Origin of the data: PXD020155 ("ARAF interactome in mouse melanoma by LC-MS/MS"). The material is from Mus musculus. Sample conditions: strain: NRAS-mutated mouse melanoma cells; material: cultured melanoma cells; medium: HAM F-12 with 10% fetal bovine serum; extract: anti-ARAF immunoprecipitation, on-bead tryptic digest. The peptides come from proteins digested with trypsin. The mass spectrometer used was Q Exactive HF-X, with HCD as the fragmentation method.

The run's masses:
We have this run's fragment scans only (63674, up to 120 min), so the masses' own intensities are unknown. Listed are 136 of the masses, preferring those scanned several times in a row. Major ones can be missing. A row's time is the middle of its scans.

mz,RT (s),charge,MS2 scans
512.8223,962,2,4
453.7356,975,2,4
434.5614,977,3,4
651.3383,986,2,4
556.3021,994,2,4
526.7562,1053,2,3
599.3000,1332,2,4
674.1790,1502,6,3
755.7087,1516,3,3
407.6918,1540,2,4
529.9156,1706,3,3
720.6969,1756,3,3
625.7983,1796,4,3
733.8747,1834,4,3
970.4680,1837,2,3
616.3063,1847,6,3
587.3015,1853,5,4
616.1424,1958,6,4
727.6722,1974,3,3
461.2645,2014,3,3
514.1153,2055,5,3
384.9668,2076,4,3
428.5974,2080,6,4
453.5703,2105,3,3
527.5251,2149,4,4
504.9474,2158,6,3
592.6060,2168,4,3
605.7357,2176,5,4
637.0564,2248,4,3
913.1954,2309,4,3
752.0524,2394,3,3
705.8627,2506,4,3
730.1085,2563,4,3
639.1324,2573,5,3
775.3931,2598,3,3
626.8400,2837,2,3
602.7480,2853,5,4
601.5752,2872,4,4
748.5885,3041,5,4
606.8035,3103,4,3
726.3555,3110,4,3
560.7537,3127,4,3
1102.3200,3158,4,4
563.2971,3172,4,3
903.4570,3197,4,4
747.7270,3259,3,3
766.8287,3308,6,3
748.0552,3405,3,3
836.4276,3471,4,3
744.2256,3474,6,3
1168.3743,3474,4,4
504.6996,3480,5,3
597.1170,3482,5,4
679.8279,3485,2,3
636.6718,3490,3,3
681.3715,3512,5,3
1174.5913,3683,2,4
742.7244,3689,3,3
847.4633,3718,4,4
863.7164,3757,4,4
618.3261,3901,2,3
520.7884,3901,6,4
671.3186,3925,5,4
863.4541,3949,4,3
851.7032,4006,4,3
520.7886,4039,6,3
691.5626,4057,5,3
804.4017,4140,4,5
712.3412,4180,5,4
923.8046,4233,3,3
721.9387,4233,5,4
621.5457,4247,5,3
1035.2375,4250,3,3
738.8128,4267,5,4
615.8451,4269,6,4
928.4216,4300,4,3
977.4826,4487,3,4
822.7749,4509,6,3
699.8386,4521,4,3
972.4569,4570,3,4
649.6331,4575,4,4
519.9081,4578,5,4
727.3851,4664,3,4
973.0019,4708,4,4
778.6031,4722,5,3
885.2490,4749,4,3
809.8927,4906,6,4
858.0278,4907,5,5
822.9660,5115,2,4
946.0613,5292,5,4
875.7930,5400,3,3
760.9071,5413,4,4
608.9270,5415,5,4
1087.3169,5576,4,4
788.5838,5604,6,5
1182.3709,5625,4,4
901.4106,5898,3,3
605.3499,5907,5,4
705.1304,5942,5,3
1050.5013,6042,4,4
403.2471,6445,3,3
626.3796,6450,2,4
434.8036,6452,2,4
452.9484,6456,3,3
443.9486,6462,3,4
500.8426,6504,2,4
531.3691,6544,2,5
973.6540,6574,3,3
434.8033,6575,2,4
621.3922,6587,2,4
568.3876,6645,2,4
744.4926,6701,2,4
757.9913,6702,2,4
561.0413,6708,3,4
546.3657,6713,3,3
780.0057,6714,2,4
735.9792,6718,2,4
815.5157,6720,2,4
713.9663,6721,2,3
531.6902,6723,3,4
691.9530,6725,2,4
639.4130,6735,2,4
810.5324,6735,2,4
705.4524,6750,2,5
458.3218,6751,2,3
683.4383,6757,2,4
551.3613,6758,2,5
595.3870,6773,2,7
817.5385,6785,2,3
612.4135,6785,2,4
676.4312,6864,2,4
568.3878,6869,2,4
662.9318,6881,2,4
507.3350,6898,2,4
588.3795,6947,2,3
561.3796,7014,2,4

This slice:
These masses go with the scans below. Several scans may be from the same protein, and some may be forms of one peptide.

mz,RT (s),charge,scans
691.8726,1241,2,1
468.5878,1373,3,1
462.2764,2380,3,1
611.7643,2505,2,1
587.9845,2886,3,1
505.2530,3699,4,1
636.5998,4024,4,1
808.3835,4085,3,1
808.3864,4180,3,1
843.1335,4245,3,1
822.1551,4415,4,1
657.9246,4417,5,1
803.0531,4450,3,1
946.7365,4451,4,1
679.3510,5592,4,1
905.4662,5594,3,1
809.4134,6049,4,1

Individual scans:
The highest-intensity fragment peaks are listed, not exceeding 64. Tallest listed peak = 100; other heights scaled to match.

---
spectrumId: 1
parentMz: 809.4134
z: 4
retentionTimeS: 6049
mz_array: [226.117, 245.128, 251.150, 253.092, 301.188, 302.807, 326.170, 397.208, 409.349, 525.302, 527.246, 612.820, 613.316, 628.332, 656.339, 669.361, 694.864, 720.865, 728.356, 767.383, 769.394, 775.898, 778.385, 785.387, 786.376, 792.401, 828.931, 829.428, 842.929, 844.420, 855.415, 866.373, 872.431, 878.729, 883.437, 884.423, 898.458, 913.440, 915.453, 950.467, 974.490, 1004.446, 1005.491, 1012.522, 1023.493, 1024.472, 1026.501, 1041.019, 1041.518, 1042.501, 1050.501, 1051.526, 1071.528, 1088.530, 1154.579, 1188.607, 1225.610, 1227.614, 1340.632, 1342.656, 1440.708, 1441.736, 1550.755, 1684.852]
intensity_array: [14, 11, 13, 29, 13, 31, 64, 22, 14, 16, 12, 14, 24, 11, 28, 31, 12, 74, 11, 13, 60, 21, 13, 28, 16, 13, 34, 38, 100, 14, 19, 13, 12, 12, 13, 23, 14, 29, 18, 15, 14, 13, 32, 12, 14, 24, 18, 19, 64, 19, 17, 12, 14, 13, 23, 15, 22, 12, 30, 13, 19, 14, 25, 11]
Best match: HDFAIIRLEELCPFPLDALQQEMSKYK
Confidence: 0.99
Fragment annotation: internal PF at 245.128, b2 at 253.092, internal PLD at 326.170, internal PLDA at 397.208, y4 at 525.302, b10²⁺ at 612.820, y10²⁺ at 613.316, y5 at 656.339, b11²⁺ at 669.361, b12²⁺ at 720.865, y6-H2O at 767.383, b13²⁺ at 769.394, y13²⁺ at 775.898, y6 at 785.387, b14²⁺ at 842.929, y7 at 913.440, b17²⁺ at 1005.491, y8-H2O at 1023.493, y8-NH3 at 1024.472, b18²⁺ at 1041.019, y8 at 1041.518, y9 at 1154.579, y10 at 1225.610, y11 at 1340.632, b12 at 1440.708, b14 at 1684.852

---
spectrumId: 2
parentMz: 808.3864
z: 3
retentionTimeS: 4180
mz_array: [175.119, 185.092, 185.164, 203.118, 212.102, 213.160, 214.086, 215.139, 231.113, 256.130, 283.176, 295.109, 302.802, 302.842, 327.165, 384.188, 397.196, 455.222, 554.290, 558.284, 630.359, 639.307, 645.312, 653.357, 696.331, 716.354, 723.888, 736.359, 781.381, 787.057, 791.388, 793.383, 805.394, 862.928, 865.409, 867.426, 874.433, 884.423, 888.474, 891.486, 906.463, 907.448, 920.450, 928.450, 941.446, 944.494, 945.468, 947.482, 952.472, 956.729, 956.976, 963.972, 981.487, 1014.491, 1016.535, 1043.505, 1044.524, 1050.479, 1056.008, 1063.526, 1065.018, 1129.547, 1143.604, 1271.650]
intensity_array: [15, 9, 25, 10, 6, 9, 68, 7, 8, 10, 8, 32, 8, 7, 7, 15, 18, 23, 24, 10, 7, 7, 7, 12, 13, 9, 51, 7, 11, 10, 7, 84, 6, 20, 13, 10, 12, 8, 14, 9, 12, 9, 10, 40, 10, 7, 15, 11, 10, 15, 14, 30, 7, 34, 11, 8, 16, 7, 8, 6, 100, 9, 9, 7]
Best match: FM[Oxidation]TTAMYDAREAIIPGSVYDR
Confidence: 0.99
Fragment annotation: y1 at 175.119, b2-CH4SO at 231.113, b2 at 295.109, y7²⁺ at 397.196, y5 at 639.307, y6 at 696.331, y13²⁺ at 723.888, y7 at 793.383, y15²⁺ at 862.928, y8 at 906.463, y16²⁺ at 928.450, y17²⁺ at 963.972, y18²⁺ at 1014.491, y19-H2O²⁺ at 1056.008, y19²⁺ at 1065.018, y20-H2O²⁺ at 1129.547

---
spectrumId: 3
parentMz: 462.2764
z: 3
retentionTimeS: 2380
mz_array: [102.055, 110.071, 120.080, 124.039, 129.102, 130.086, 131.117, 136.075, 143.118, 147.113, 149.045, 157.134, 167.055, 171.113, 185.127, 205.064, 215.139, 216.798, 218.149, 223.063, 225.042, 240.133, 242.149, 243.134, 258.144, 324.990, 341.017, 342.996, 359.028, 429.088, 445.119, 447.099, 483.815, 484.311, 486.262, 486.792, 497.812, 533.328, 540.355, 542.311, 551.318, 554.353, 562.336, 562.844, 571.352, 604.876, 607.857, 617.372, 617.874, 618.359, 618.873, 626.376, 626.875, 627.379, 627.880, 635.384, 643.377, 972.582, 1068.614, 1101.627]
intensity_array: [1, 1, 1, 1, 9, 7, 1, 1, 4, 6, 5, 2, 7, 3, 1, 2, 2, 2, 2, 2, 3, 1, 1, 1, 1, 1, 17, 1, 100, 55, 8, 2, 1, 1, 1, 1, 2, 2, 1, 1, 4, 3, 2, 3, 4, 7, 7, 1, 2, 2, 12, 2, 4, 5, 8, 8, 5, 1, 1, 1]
Best match: VALEEVERLKAK
Confidence: 0.90
Fragment annotation: immonium E at 102.055, y1-H2O at 129.102, y1-NH3 at 130.086, a2 at 143.118, y1 at 147.113, b2 at 171.113, y2 at 218.149, y8²⁺ at 486.792, y9-H2O²⁺ at 542.311, y9²⁺ at 551.318, y10²⁺ at 607.857, y11²⁺ at 643.377, y8 at 972.582, y9 at 1101.627

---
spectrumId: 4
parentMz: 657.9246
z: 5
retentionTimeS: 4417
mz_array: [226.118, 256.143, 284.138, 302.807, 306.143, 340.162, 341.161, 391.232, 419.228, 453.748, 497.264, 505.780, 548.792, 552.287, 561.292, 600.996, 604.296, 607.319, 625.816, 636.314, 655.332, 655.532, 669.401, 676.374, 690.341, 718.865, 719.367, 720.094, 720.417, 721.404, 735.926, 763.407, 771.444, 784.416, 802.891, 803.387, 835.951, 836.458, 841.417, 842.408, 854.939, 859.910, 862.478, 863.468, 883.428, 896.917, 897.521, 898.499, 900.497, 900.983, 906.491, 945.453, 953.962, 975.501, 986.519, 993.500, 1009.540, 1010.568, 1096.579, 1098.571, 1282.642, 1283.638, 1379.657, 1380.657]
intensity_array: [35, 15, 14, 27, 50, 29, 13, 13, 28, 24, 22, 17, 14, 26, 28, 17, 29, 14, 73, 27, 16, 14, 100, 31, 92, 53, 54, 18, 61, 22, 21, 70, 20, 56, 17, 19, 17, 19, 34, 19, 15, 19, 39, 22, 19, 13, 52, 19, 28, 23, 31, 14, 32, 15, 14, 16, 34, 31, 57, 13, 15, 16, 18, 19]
Best match: HVRDVIWSQEEPQNMGPWSFVSPRFEK
Confidence: 0.99
Fragment annotation: internal PQ at 226.118, internal PW-CO at 256.143, internal PW at 284.138, internal PQN at 340.162, internal GPW at 341.161, b7²⁺ at 453.748, b8²⁺ at 497.264, y9²⁺ at 548.792, b9-H2O²⁺ at 552.287, b9²⁺ at 561.292, b5 at 607.319, b10²⁺ at 625.816, y16³⁺ at 636.314, y5 at 676.374, b11²⁺ at 690.341, y12²⁺ at 718.865, y12²⁺ isotope at 719.367, b6 at 720.417, y6 at 763.407, b13²⁺ at 802.891, b13²⁺ isotope at 803.387, y14²⁺ at 841.417, b14²⁺ at 859.910, y7 at 862.478, y15-NH3²⁺ at 896.917, b7 at 906.491, y16-NH3²⁺ at 945.453, b16²⁺ at 953.962, b8-H2O at 975.501, y8 at 1009.540, y9 at 1096.579, y10 at 1282.642, y10 isotope at 1283.638, b11 at 1379.657, y23-H2O²⁺ at 1380.657

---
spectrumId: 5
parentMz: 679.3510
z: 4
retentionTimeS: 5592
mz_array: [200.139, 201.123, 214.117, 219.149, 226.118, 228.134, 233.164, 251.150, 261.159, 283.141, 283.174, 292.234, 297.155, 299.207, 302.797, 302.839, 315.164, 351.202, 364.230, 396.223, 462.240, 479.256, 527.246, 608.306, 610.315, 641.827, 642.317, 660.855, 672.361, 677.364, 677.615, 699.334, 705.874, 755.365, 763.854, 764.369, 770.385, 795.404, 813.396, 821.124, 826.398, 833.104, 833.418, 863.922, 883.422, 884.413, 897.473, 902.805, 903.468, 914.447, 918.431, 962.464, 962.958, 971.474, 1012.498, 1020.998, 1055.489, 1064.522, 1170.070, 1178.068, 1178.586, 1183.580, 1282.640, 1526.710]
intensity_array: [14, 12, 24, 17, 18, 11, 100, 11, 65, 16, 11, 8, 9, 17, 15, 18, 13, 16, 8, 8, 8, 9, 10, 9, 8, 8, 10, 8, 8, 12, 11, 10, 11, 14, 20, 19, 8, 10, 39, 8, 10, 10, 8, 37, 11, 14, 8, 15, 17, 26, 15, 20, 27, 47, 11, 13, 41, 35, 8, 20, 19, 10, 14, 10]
Best match: IFVGGLSVNTTVEDVKHYFEQFGK
Confidence: 0.99
Fragment annotation: internal LS at 201.123, internal VN at 214.117, internal GGL at 228.134, a2 at 233.164, b2 at 261.159, internal VNT-H2O at 297.155, internal VNT at 315.164, y3 at 351.202, y4-NH3 at 462.240, y4 at 479.256, y5 at 608.306, y10²⁺ at 641.827, y11²⁺ at 699.334, y6 at 755.365, y12²⁺ at 763.854, y13²⁺ at 813.396, y14²⁺ at 863.922, y15²⁺ at 914.447, y7 at 918.431, y16-H2O²⁺ at 962.464, y16-NH3²⁺ at 962.958, y16²⁺ at 971.474, y17-NH3²⁺ at 1012.498, y17²⁺ at 1020.998, y8 at 1055.489, y18²⁺ at 1064.522, y21²⁺ at 1178.068, y9 at 1183.580, y10 at 1282.640, y12 at 1526.710

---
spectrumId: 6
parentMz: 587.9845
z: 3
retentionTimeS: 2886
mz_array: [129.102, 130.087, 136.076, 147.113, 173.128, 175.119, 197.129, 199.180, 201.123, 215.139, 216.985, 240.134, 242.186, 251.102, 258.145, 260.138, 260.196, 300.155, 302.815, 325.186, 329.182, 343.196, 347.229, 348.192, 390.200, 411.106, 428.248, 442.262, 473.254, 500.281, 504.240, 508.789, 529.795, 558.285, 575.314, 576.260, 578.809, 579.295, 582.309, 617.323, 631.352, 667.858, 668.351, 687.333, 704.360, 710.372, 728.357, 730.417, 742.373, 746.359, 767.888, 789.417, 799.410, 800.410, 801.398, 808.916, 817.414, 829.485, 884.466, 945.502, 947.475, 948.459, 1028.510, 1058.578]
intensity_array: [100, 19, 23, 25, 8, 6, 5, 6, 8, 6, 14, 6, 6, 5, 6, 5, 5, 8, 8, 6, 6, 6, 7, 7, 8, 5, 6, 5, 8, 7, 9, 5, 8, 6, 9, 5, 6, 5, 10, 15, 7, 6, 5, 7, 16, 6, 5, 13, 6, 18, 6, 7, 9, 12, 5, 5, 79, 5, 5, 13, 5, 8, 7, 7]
Best match: KGEIFELKAELNNEK
Confidence: 0.99
Fragment annotation: y1-H2O at 129.102, y1-NH3 at 130.087, y1 at 147.113, internal LK at 242.186, y2-H2O at 258.145, y5-H2O²⁺ at 300.155, internal KAE at 329.182, y3 at 390.200, b4 at 428.248, internal ELKA at 442.262, y8²⁺ at 473.254, b9-NH3²⁺ at 500.281, y4 at 504.240, b9²⁺ at 508.789, y9²⁺ at 529.795, b5-NH3 at 558.285, b5 at 575.314, parent-NH3³⁺ at 582.309, y5 at 617.323, y11²⁺ at 667.858, b6-NH3 at 687.333, b6 at 704.360, y6-H2O at 728.357, y6 at 746.359, y7-H2O at 799.410, b7-NH3 at 800.410, y14-NH3²⁺ at 808.916, y7 at 817.414, y8 at 945.502, y9 at 1058.578

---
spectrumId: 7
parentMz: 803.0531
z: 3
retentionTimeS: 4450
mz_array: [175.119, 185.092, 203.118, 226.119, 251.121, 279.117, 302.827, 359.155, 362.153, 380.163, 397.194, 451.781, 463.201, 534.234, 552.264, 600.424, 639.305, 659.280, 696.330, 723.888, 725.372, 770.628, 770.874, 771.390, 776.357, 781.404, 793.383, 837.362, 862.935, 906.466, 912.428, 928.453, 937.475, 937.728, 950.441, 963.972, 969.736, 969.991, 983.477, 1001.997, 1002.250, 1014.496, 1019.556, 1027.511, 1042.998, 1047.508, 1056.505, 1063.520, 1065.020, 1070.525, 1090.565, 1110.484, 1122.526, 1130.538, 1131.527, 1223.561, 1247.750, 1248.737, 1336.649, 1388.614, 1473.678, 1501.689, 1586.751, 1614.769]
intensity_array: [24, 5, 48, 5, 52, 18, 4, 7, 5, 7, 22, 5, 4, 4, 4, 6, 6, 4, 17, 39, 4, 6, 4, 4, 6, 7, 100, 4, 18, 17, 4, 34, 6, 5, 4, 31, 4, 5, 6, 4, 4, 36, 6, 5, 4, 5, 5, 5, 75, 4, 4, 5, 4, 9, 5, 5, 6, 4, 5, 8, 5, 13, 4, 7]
Relative to scan 2, this peptide measures about 16.00 Da lighter. The peaks in common include scan 2's y7, y7²⁺, y8, y13²⁺, y15²⁺, y17²⁺, y18²⁺ and y19²⁺. Moved by the same mass: scan 2's b2 to 279.117.
Best match: FMTTAMYDAREAIIPGSVYDR
Confidence: 0.99
Fragment annotation: y1 at 175.119, a2 at 251.121, b2 at 279.117, b3-H2O at 362.153, b3 at 380.163, y7²⁺ at 397.194, b4-H2O at 463.201, b5-H2O at 534.234, y5 at 639.305, b11²⁺ at 659.280, y6 at 696.330, y13²⁺ at 723.888, y7-NH3 at 776.357, y14²⁺ at 781.404, y7 at 793.383, y15²⁺ at 862.935, y8 at 906.466, b17²⁺ at 928.453, y17²⁺ at 963.972, y18²⁺ at 1014.496, y9 at 1019.556, y19-NH3²⁺ at 1056.505, y19²⁺ at 1065.020, y20²⁺ at 1130.538, b12 at 1388.614, a13 at 1473.678, b13 at 1501.689, b14 at 1614.769

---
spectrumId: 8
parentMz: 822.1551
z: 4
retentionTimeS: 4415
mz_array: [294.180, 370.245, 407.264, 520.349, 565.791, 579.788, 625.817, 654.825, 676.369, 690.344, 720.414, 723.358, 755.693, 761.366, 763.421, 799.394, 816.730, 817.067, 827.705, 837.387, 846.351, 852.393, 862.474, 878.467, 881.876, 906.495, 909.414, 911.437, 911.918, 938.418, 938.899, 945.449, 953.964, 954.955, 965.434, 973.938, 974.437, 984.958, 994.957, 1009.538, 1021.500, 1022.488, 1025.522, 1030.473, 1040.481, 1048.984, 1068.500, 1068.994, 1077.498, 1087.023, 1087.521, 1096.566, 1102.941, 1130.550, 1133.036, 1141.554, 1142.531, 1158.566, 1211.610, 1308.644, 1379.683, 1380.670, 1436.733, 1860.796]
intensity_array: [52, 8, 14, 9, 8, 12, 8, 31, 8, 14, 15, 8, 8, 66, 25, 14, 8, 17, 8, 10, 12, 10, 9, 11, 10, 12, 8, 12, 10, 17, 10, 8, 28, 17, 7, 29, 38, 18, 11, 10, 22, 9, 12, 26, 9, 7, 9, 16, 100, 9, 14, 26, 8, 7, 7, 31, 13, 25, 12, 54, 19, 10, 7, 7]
The same neutral mass as scan 4, at another charge and at about the same time. The peaks in common include scan 4's b11, b11²⁺, b16²⁺, y5, y6, y7, y8 and y9.
Best match: HVRDVIWSQEEPQNMGPWSFVSPRFEK
Confidence: 0.90
Fragment annotation: b10²⁺ at 625.817, y5 at 676.369, b11²⁺ at 690.344, b6 at 720.414, y6 at 763.421, y7 at 862.474, b7 at 906.495, b16-NH3²⁺ at 945.449, b16²⁺ at 953.964, y8 at 1009.538, y9 at 1096.566, b11 at 1379.683, y23-H2O²⁺ at 1380.670, y12 at 1436.733
Probable second peptide in the scan: ALKGQFNFDHPDAFDNELIFK (3+, m/z 822.74): y2 at 294.180, b4 at 370.245, y3 at 407.264, y4 at 520.349, y7 at 878.467, b10 at 1158.566, y11 at 1308.644

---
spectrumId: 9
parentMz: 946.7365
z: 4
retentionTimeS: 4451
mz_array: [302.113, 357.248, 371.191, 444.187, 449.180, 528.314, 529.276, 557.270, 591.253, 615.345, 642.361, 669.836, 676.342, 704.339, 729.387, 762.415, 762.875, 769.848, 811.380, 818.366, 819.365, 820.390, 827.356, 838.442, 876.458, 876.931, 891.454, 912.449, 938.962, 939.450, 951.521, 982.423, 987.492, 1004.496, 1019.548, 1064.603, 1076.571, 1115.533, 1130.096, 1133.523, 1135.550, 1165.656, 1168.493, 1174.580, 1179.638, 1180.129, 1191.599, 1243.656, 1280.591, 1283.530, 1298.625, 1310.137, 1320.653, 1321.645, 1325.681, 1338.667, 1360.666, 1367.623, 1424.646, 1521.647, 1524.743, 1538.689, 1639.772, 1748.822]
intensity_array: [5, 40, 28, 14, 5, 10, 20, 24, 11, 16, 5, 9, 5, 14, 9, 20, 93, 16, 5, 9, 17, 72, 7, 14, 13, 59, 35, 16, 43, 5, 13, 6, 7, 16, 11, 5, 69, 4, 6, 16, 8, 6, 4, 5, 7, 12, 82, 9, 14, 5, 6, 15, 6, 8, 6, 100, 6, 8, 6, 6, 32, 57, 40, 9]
Best match: AGAKPDQIGIITPYEGQRSYLVQYMQFSGSLHTK
Confidence: 0.90
Fragment annotation: y6 at 642.361, y7 at 729.387, b9 at 838.442, y8 at 876.458, b10 at 951.521, y9-NH3 at 987.492, b11 at 1064.603, b21²⁺ at 1130.096, y10 at 1135.550, b12 at 1165.656, b22²⁺ at 1179.638, b23²⁺ at 1243.656, y11-H2O at 1280.591, y11 at 1298.625, y22²⁺ at 1310.137, y23²⁺ at 1360.666

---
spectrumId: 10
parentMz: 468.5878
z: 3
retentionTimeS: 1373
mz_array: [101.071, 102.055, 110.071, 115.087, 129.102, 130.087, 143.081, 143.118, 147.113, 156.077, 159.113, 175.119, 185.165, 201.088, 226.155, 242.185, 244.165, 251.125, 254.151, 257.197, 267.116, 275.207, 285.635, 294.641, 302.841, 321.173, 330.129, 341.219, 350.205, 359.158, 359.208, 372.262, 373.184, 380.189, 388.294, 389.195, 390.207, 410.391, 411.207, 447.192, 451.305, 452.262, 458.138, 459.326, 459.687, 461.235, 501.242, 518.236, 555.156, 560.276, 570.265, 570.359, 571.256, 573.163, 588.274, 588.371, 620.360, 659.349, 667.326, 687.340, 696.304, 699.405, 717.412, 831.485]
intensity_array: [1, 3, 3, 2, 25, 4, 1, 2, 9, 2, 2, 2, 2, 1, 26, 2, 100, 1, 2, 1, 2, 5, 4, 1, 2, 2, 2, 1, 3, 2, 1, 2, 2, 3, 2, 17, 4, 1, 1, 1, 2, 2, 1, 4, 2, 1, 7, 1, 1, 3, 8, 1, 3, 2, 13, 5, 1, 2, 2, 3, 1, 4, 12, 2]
Best match: RESQSVEEALKK
Confidence: 0.99
Fragment annotation: immonium Q at 101.071, immonium E at 102.055, y1-H2O at 129.102, y1-NH3 at 130.087, y1 at 147.113, b4²⁺ at 251.125, y2-H2O at 257.197, y2 at 275.207, b5-H2O²⁺ at 285.635, b5²⁺ at 294.641, internal EEA at 330.129, y6-H2O²⁺ at 350.205, y6²⁺ at 359.208, b3 at 373.184, y3 at 388.294, y8²⁺ at 452.262, y4 at 459.326, b4 at 501.242, a5 at 560.276, b5-H2O at 570.265, y5-H2O at 570.359, b5 at 588.274, y5 at 588.371, a6 at 659.349, b6 at 687.340, y6-H2O at 699.405, y6 at 717.412

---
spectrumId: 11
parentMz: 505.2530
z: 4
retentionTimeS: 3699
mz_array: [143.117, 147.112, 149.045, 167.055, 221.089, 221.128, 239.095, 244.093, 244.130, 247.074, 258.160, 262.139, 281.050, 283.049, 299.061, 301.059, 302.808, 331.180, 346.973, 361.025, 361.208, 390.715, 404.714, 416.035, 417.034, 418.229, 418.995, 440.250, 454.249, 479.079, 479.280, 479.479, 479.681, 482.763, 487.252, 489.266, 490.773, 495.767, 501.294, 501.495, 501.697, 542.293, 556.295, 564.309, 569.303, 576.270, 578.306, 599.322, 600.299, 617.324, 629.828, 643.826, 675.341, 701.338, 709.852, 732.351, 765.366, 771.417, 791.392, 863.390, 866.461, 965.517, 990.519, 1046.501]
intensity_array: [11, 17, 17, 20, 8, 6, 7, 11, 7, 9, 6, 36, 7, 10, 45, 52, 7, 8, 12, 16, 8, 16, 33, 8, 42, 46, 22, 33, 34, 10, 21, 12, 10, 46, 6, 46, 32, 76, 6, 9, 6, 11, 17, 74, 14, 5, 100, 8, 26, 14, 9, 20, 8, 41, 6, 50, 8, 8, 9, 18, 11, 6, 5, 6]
Best match: RSRGFGFVTFMDQAGVDK
Confidence: 0.99
Fragment annotation: y1 at 147.112, internal DQ at 244.093, y2-H2O at 244.130, internal MD at 247.074, y2 at 262.139, b6²⁺ at 331.180, y3 at 361.208, b7²⁺ at 404.714, y4 at 418.229, b8²⁺ at 454.249, y5 at 489.266, b9-H2O²⁺ at 495.767, b10-H2O²⁺ at 569.303, b10²⁺ at 578.306, y6-NH3 at 600.299, y6 at 617.324, b11²⁺ at 643.826, b12²⁺ at 701.338, y7 at 732.351, b13²⁺ at 765.366, b7-NH3 at 791.392, y8 at 863.390, b9-H2O at 990.519

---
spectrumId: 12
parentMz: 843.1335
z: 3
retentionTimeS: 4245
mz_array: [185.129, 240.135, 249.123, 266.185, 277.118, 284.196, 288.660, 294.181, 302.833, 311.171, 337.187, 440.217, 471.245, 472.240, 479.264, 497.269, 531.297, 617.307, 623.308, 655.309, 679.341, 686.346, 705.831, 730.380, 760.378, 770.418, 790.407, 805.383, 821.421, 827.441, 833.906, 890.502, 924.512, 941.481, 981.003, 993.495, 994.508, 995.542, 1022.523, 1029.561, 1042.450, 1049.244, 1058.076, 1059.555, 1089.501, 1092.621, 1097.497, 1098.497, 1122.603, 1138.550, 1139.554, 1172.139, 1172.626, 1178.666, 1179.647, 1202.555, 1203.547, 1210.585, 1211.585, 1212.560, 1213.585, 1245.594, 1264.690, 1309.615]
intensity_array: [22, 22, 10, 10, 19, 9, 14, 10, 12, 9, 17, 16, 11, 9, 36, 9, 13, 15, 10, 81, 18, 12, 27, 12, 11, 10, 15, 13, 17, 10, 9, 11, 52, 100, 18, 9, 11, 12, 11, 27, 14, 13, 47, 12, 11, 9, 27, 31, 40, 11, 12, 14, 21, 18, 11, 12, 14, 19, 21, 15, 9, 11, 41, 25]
Best match: ALVEGPLNNLRESLMQFSKPRK
Confidence: 0.60
Alternative assignments: something unlisted (0.40)
Fragment annotation: b2 at 185.129, b3-H2O at 266.185, b3 at 284.196, y15²⁺ at 924.512, y17²⁺ at 1029.561, y18²⁺ at 1058.076, y19²⁺ at 1122.603, y20²⁺ at 1172.139

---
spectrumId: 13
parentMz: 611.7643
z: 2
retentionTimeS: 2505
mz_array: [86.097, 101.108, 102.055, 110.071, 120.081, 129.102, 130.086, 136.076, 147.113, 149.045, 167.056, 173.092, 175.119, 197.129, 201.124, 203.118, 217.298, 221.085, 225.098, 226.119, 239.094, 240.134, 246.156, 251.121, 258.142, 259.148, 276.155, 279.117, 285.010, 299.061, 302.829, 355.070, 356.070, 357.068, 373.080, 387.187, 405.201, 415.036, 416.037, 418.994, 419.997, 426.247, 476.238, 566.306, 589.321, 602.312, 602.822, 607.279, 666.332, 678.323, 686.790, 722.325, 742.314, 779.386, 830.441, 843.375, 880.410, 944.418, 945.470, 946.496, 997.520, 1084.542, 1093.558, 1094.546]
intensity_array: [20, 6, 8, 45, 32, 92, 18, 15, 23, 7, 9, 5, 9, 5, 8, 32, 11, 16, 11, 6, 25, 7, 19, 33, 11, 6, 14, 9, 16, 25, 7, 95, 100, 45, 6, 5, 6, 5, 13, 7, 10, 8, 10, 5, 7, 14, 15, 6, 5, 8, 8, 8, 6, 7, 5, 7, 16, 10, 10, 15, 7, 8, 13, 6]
Best match: FMTTAM[Oxidation]YDAR
Confidence: 0.90
Fragment annotation: immonium F at 120.081, immonium Y at 136.076, y1 at 175.119, y2 at 246.156, a2 at 251.121, b2 at 279.117, y6-CH4SO at 678.323, y6 at 742.314, y7 at 843.375, y8 at 944.418

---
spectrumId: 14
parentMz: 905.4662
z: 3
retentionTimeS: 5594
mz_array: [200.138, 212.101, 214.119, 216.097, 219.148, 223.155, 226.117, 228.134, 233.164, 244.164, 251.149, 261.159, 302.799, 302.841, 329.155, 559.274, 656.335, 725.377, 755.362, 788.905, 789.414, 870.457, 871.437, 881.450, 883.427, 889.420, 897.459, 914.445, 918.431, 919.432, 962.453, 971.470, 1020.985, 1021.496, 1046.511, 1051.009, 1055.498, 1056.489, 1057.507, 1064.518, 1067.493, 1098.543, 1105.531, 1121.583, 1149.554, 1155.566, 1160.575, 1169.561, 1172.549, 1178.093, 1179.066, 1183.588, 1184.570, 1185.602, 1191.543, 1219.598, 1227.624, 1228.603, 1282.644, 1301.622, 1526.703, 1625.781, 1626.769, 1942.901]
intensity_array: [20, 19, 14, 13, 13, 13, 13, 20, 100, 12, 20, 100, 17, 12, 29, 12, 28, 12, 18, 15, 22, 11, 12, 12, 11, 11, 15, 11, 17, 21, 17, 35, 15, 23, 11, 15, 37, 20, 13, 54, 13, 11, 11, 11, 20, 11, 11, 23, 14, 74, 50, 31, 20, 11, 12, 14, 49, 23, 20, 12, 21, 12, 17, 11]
The same neutral mass as scan 5, at another charge and at about the same time. Recurring here: scan 5's y9, y10, y12, y15²⁺, y16²⁺, y17²⁺, y18²⁺ and y21²⁺.
Best match: IFVGGLSVNTTVEDVKHYFEQFGK
Confidence: 0.99
Fragment annotation: internal VN at 214.119, internal NT at 216.097, internal GGL at 228.134, a2 at 233.164, b2 at 261.159, y6 at 755.362, b9-NH3 at 870.457, y15²⁺ at 914.445, y7 at 918.431, y16-H2O²⁺ at 962.453, y16²⁺ at 971.470, y17²⁺ at 1020.985, y17²⁺ isotope at 1021.496, y8 at 1055.498, y18²⁺ at 1064.518, y20²⁺ at 1149.554, y21-NH3²⁺ at 1169.561, y21²⁺ at 1178.093, y9 at 1183.588, y22²⁺ at 1227.624, y10 at 1282.644, y12 at 1526.703, y13 at 1625.781

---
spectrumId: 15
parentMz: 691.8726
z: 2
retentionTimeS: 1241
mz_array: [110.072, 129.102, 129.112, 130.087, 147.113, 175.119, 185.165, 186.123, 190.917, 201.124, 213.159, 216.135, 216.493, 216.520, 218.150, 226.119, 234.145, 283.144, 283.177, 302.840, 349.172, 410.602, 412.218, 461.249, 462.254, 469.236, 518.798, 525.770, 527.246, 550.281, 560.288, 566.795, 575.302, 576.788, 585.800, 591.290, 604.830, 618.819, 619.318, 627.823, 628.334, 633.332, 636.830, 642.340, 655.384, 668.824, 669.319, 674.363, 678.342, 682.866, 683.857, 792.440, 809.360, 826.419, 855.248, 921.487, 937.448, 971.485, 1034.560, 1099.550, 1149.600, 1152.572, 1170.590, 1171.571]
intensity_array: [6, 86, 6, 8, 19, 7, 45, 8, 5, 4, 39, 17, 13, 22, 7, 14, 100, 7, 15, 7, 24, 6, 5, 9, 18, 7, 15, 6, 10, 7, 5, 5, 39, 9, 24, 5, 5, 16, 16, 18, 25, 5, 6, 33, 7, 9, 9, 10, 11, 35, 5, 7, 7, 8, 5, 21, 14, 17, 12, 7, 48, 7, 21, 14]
Best match: VLAQSRHELDSK
Confidence: 0.99
Fragment annotation: immonium H at 110.072, y1-H2O at 129.102, immonium R at 129.112, y1-NH3 at 130.087, y1 at 147.113, a2 at 185.165, b2 at 213.159, y2-H2O at 216.135, y2 at 234.145, y3 at 349.172, b8²⁺ at 461.249, y4 at 462.254, y9²⁺ at 550.281, b10-NH3²⁺ at 566.795, b10²⁺ at 575.302, y10-H2O²⁺ at 576.788, y10²⁺ at 585.800, y5 at 591.290, b11²⁺ at 618.819, b11²⁺ isotope at 619.318, y11-H2O²⁺ at 633.332, y11²⁺ at 642.340, b6 at 655.384, parent-H2O²⁺ at 682.866, b7 at 792.440, b8 at 921.487, y8 at 971.485, b9 at 1034.560, y9 at 1099.550, b10 at 1149.600, y10-H2O at 1152.572, y10 at 1170.590

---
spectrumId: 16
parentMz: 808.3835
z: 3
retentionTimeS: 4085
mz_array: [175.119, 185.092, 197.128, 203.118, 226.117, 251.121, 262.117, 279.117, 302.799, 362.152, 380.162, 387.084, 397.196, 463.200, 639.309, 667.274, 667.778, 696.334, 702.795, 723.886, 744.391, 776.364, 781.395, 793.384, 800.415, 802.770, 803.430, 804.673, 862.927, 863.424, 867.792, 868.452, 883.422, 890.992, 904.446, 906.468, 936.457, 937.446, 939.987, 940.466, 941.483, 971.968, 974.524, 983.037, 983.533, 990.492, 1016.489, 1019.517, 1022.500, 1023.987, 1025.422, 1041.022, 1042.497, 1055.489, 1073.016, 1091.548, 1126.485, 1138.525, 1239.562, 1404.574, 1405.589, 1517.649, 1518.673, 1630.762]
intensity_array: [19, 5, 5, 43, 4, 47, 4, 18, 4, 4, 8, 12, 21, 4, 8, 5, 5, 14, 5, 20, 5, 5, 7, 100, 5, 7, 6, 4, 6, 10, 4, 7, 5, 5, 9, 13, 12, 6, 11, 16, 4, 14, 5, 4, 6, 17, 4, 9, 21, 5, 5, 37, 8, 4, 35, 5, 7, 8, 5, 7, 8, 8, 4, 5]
The same precursor as scan 2, but 2 min earlier. A modification may sit on another residue here, which would move the fragments between the two sites. Shared peaks include scan 2's y1, y5, y6, y7, y7²⁺, y8, y13²⁺ and y15²⁺.
Best match: FMTTAM[Oxidation]YDAREAIIPGSVYDR
Confidence: 0.99
Fragment annotation: y1 at 175.119, a2 at 251.121, b2 at 279.117, b3-H2O at 362.152, b3 at 380.162, y7²⁺ at 397.196, b4-H2O at 463.200, y5 at 639.309, b11²⁺ at 667.274, b11²⁺ isotope at 667.778, y6 at 696.334, b12²⁺ at 702.795, y13²⁺ at 723.886, y7-NH3 at 776.364, y14²⁺ at 781.395, y7 at 793.384, y15²⁺ at 862.927, y15²⁺ isotope at 863.424, y16-CH4SO²⁺ at 904.446, y8 at 906.468, y16²⁺ at 936.457, y17²⁺ at 971.968, y18-CH4SO²⁺ at 990.492, y18²⁺ at 1022.500, y19-CH4SO²⁺ at 1041.022, y19²⁺ at 1073.016, y20²⁺ at 1138.525, b12 at 1404.574, b12 isotope at 1405.589, b13 at 1517.649, b14 at 1630.762

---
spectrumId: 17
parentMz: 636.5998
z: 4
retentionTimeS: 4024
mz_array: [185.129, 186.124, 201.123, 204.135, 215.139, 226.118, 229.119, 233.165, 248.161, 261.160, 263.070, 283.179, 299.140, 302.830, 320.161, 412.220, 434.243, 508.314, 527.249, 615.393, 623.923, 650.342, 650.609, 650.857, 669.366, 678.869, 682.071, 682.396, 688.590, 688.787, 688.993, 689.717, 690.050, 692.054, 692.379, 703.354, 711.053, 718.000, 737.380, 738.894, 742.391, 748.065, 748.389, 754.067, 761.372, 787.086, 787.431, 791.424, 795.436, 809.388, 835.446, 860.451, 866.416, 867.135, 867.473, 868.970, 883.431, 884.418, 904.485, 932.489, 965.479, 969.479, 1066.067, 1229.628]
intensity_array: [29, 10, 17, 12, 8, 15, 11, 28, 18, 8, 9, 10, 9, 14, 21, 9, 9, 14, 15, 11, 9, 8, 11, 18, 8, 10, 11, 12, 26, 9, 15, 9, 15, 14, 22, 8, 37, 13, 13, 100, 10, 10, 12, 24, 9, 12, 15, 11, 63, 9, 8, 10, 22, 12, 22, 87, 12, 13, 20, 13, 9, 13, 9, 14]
Best match: ALVEGPLNNLRESLM[Oxidation]QFSKPRK
Confidence: 0.90
Fragment annotation: b2 at 185.129, y5 at 615.393, y17³⁺ at 692.054, y18³⁺ at 711.053, y19³⁺ at 754.067, y20³⁺ at 787.086, y15²⁺ at 932.489, y18²⁺ at 1066.067

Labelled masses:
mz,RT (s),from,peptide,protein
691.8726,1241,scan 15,VLAQSRHELDSK,Msi1
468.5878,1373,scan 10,RESQSVEEALKK,Gmps
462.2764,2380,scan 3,VALEEVERLKAK,Plec
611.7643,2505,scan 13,FMTTAM[Oxidation]YDAR,Upf1
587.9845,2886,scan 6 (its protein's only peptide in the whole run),KGEIFELKAELNNEK,Ap2b1 (rests on one peptide)
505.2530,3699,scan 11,RSRGFGFVTFMDQAGVDK,Msi1
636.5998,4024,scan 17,ALVEGPLNNLRESLM[Oxidation]QFSKPRK,Upf1
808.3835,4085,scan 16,FMTTAM[Oxidation]YDAREAIIPGSVYDR,Upf1
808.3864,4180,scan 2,FM[Oxidation]TTAMYDAREAIIPGSVYDR,Upf1
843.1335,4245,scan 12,ALVEGPLNNLRESLMQFSKPRK (uncertain),"Upf1, if the peptide is right"
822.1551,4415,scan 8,HVRDVIWSQEEPQNMGPWSFVSPRFEK,Dhtkd1
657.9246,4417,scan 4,HVRDVIWSQEEPQNMGPWSFVSPRFEK,Dhtkd1
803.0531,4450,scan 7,FMTTAMYDAREAIIPGSVYDR,Upf1
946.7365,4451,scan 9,AGAKPDQIGIITPYEGQRSYLVQYMQFSGSLHTK,Upf1
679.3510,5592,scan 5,IFVGGLSVNTTVEDVKHYFEQFGK,Msi1
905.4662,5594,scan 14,IFVGGLSVNTTVEDVKHYFEQFGK,Msi1
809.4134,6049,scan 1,HDFAIIRLEELCPFPLDALQQEMSKYK,Dhtkd1

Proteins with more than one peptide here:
- Scans 1, 4 and 8: 2 peptides of 2-oxoadipate dehydrogenase complex component E1 (Dhtkd1, A2ATU0). These scans cover residues 829-882 of its 921 residues.
- Scans 2, 7, 9, 13, 16 and 17: 4 peptides of Regulator of nonsense transcripts 1 (Upf1, Q9EPU0). These scans cover residues 789-822, 903-924 and 935-955 of its 1124 residues. Scan 12 may belong here too.
- Scans 5, 11, 14 and 15: 3 peptides of RNA-binding protein Musashi homolog 1 (Msi1, Q61474). These scans cover residues 59-88 and 111-134 of its 362 residues.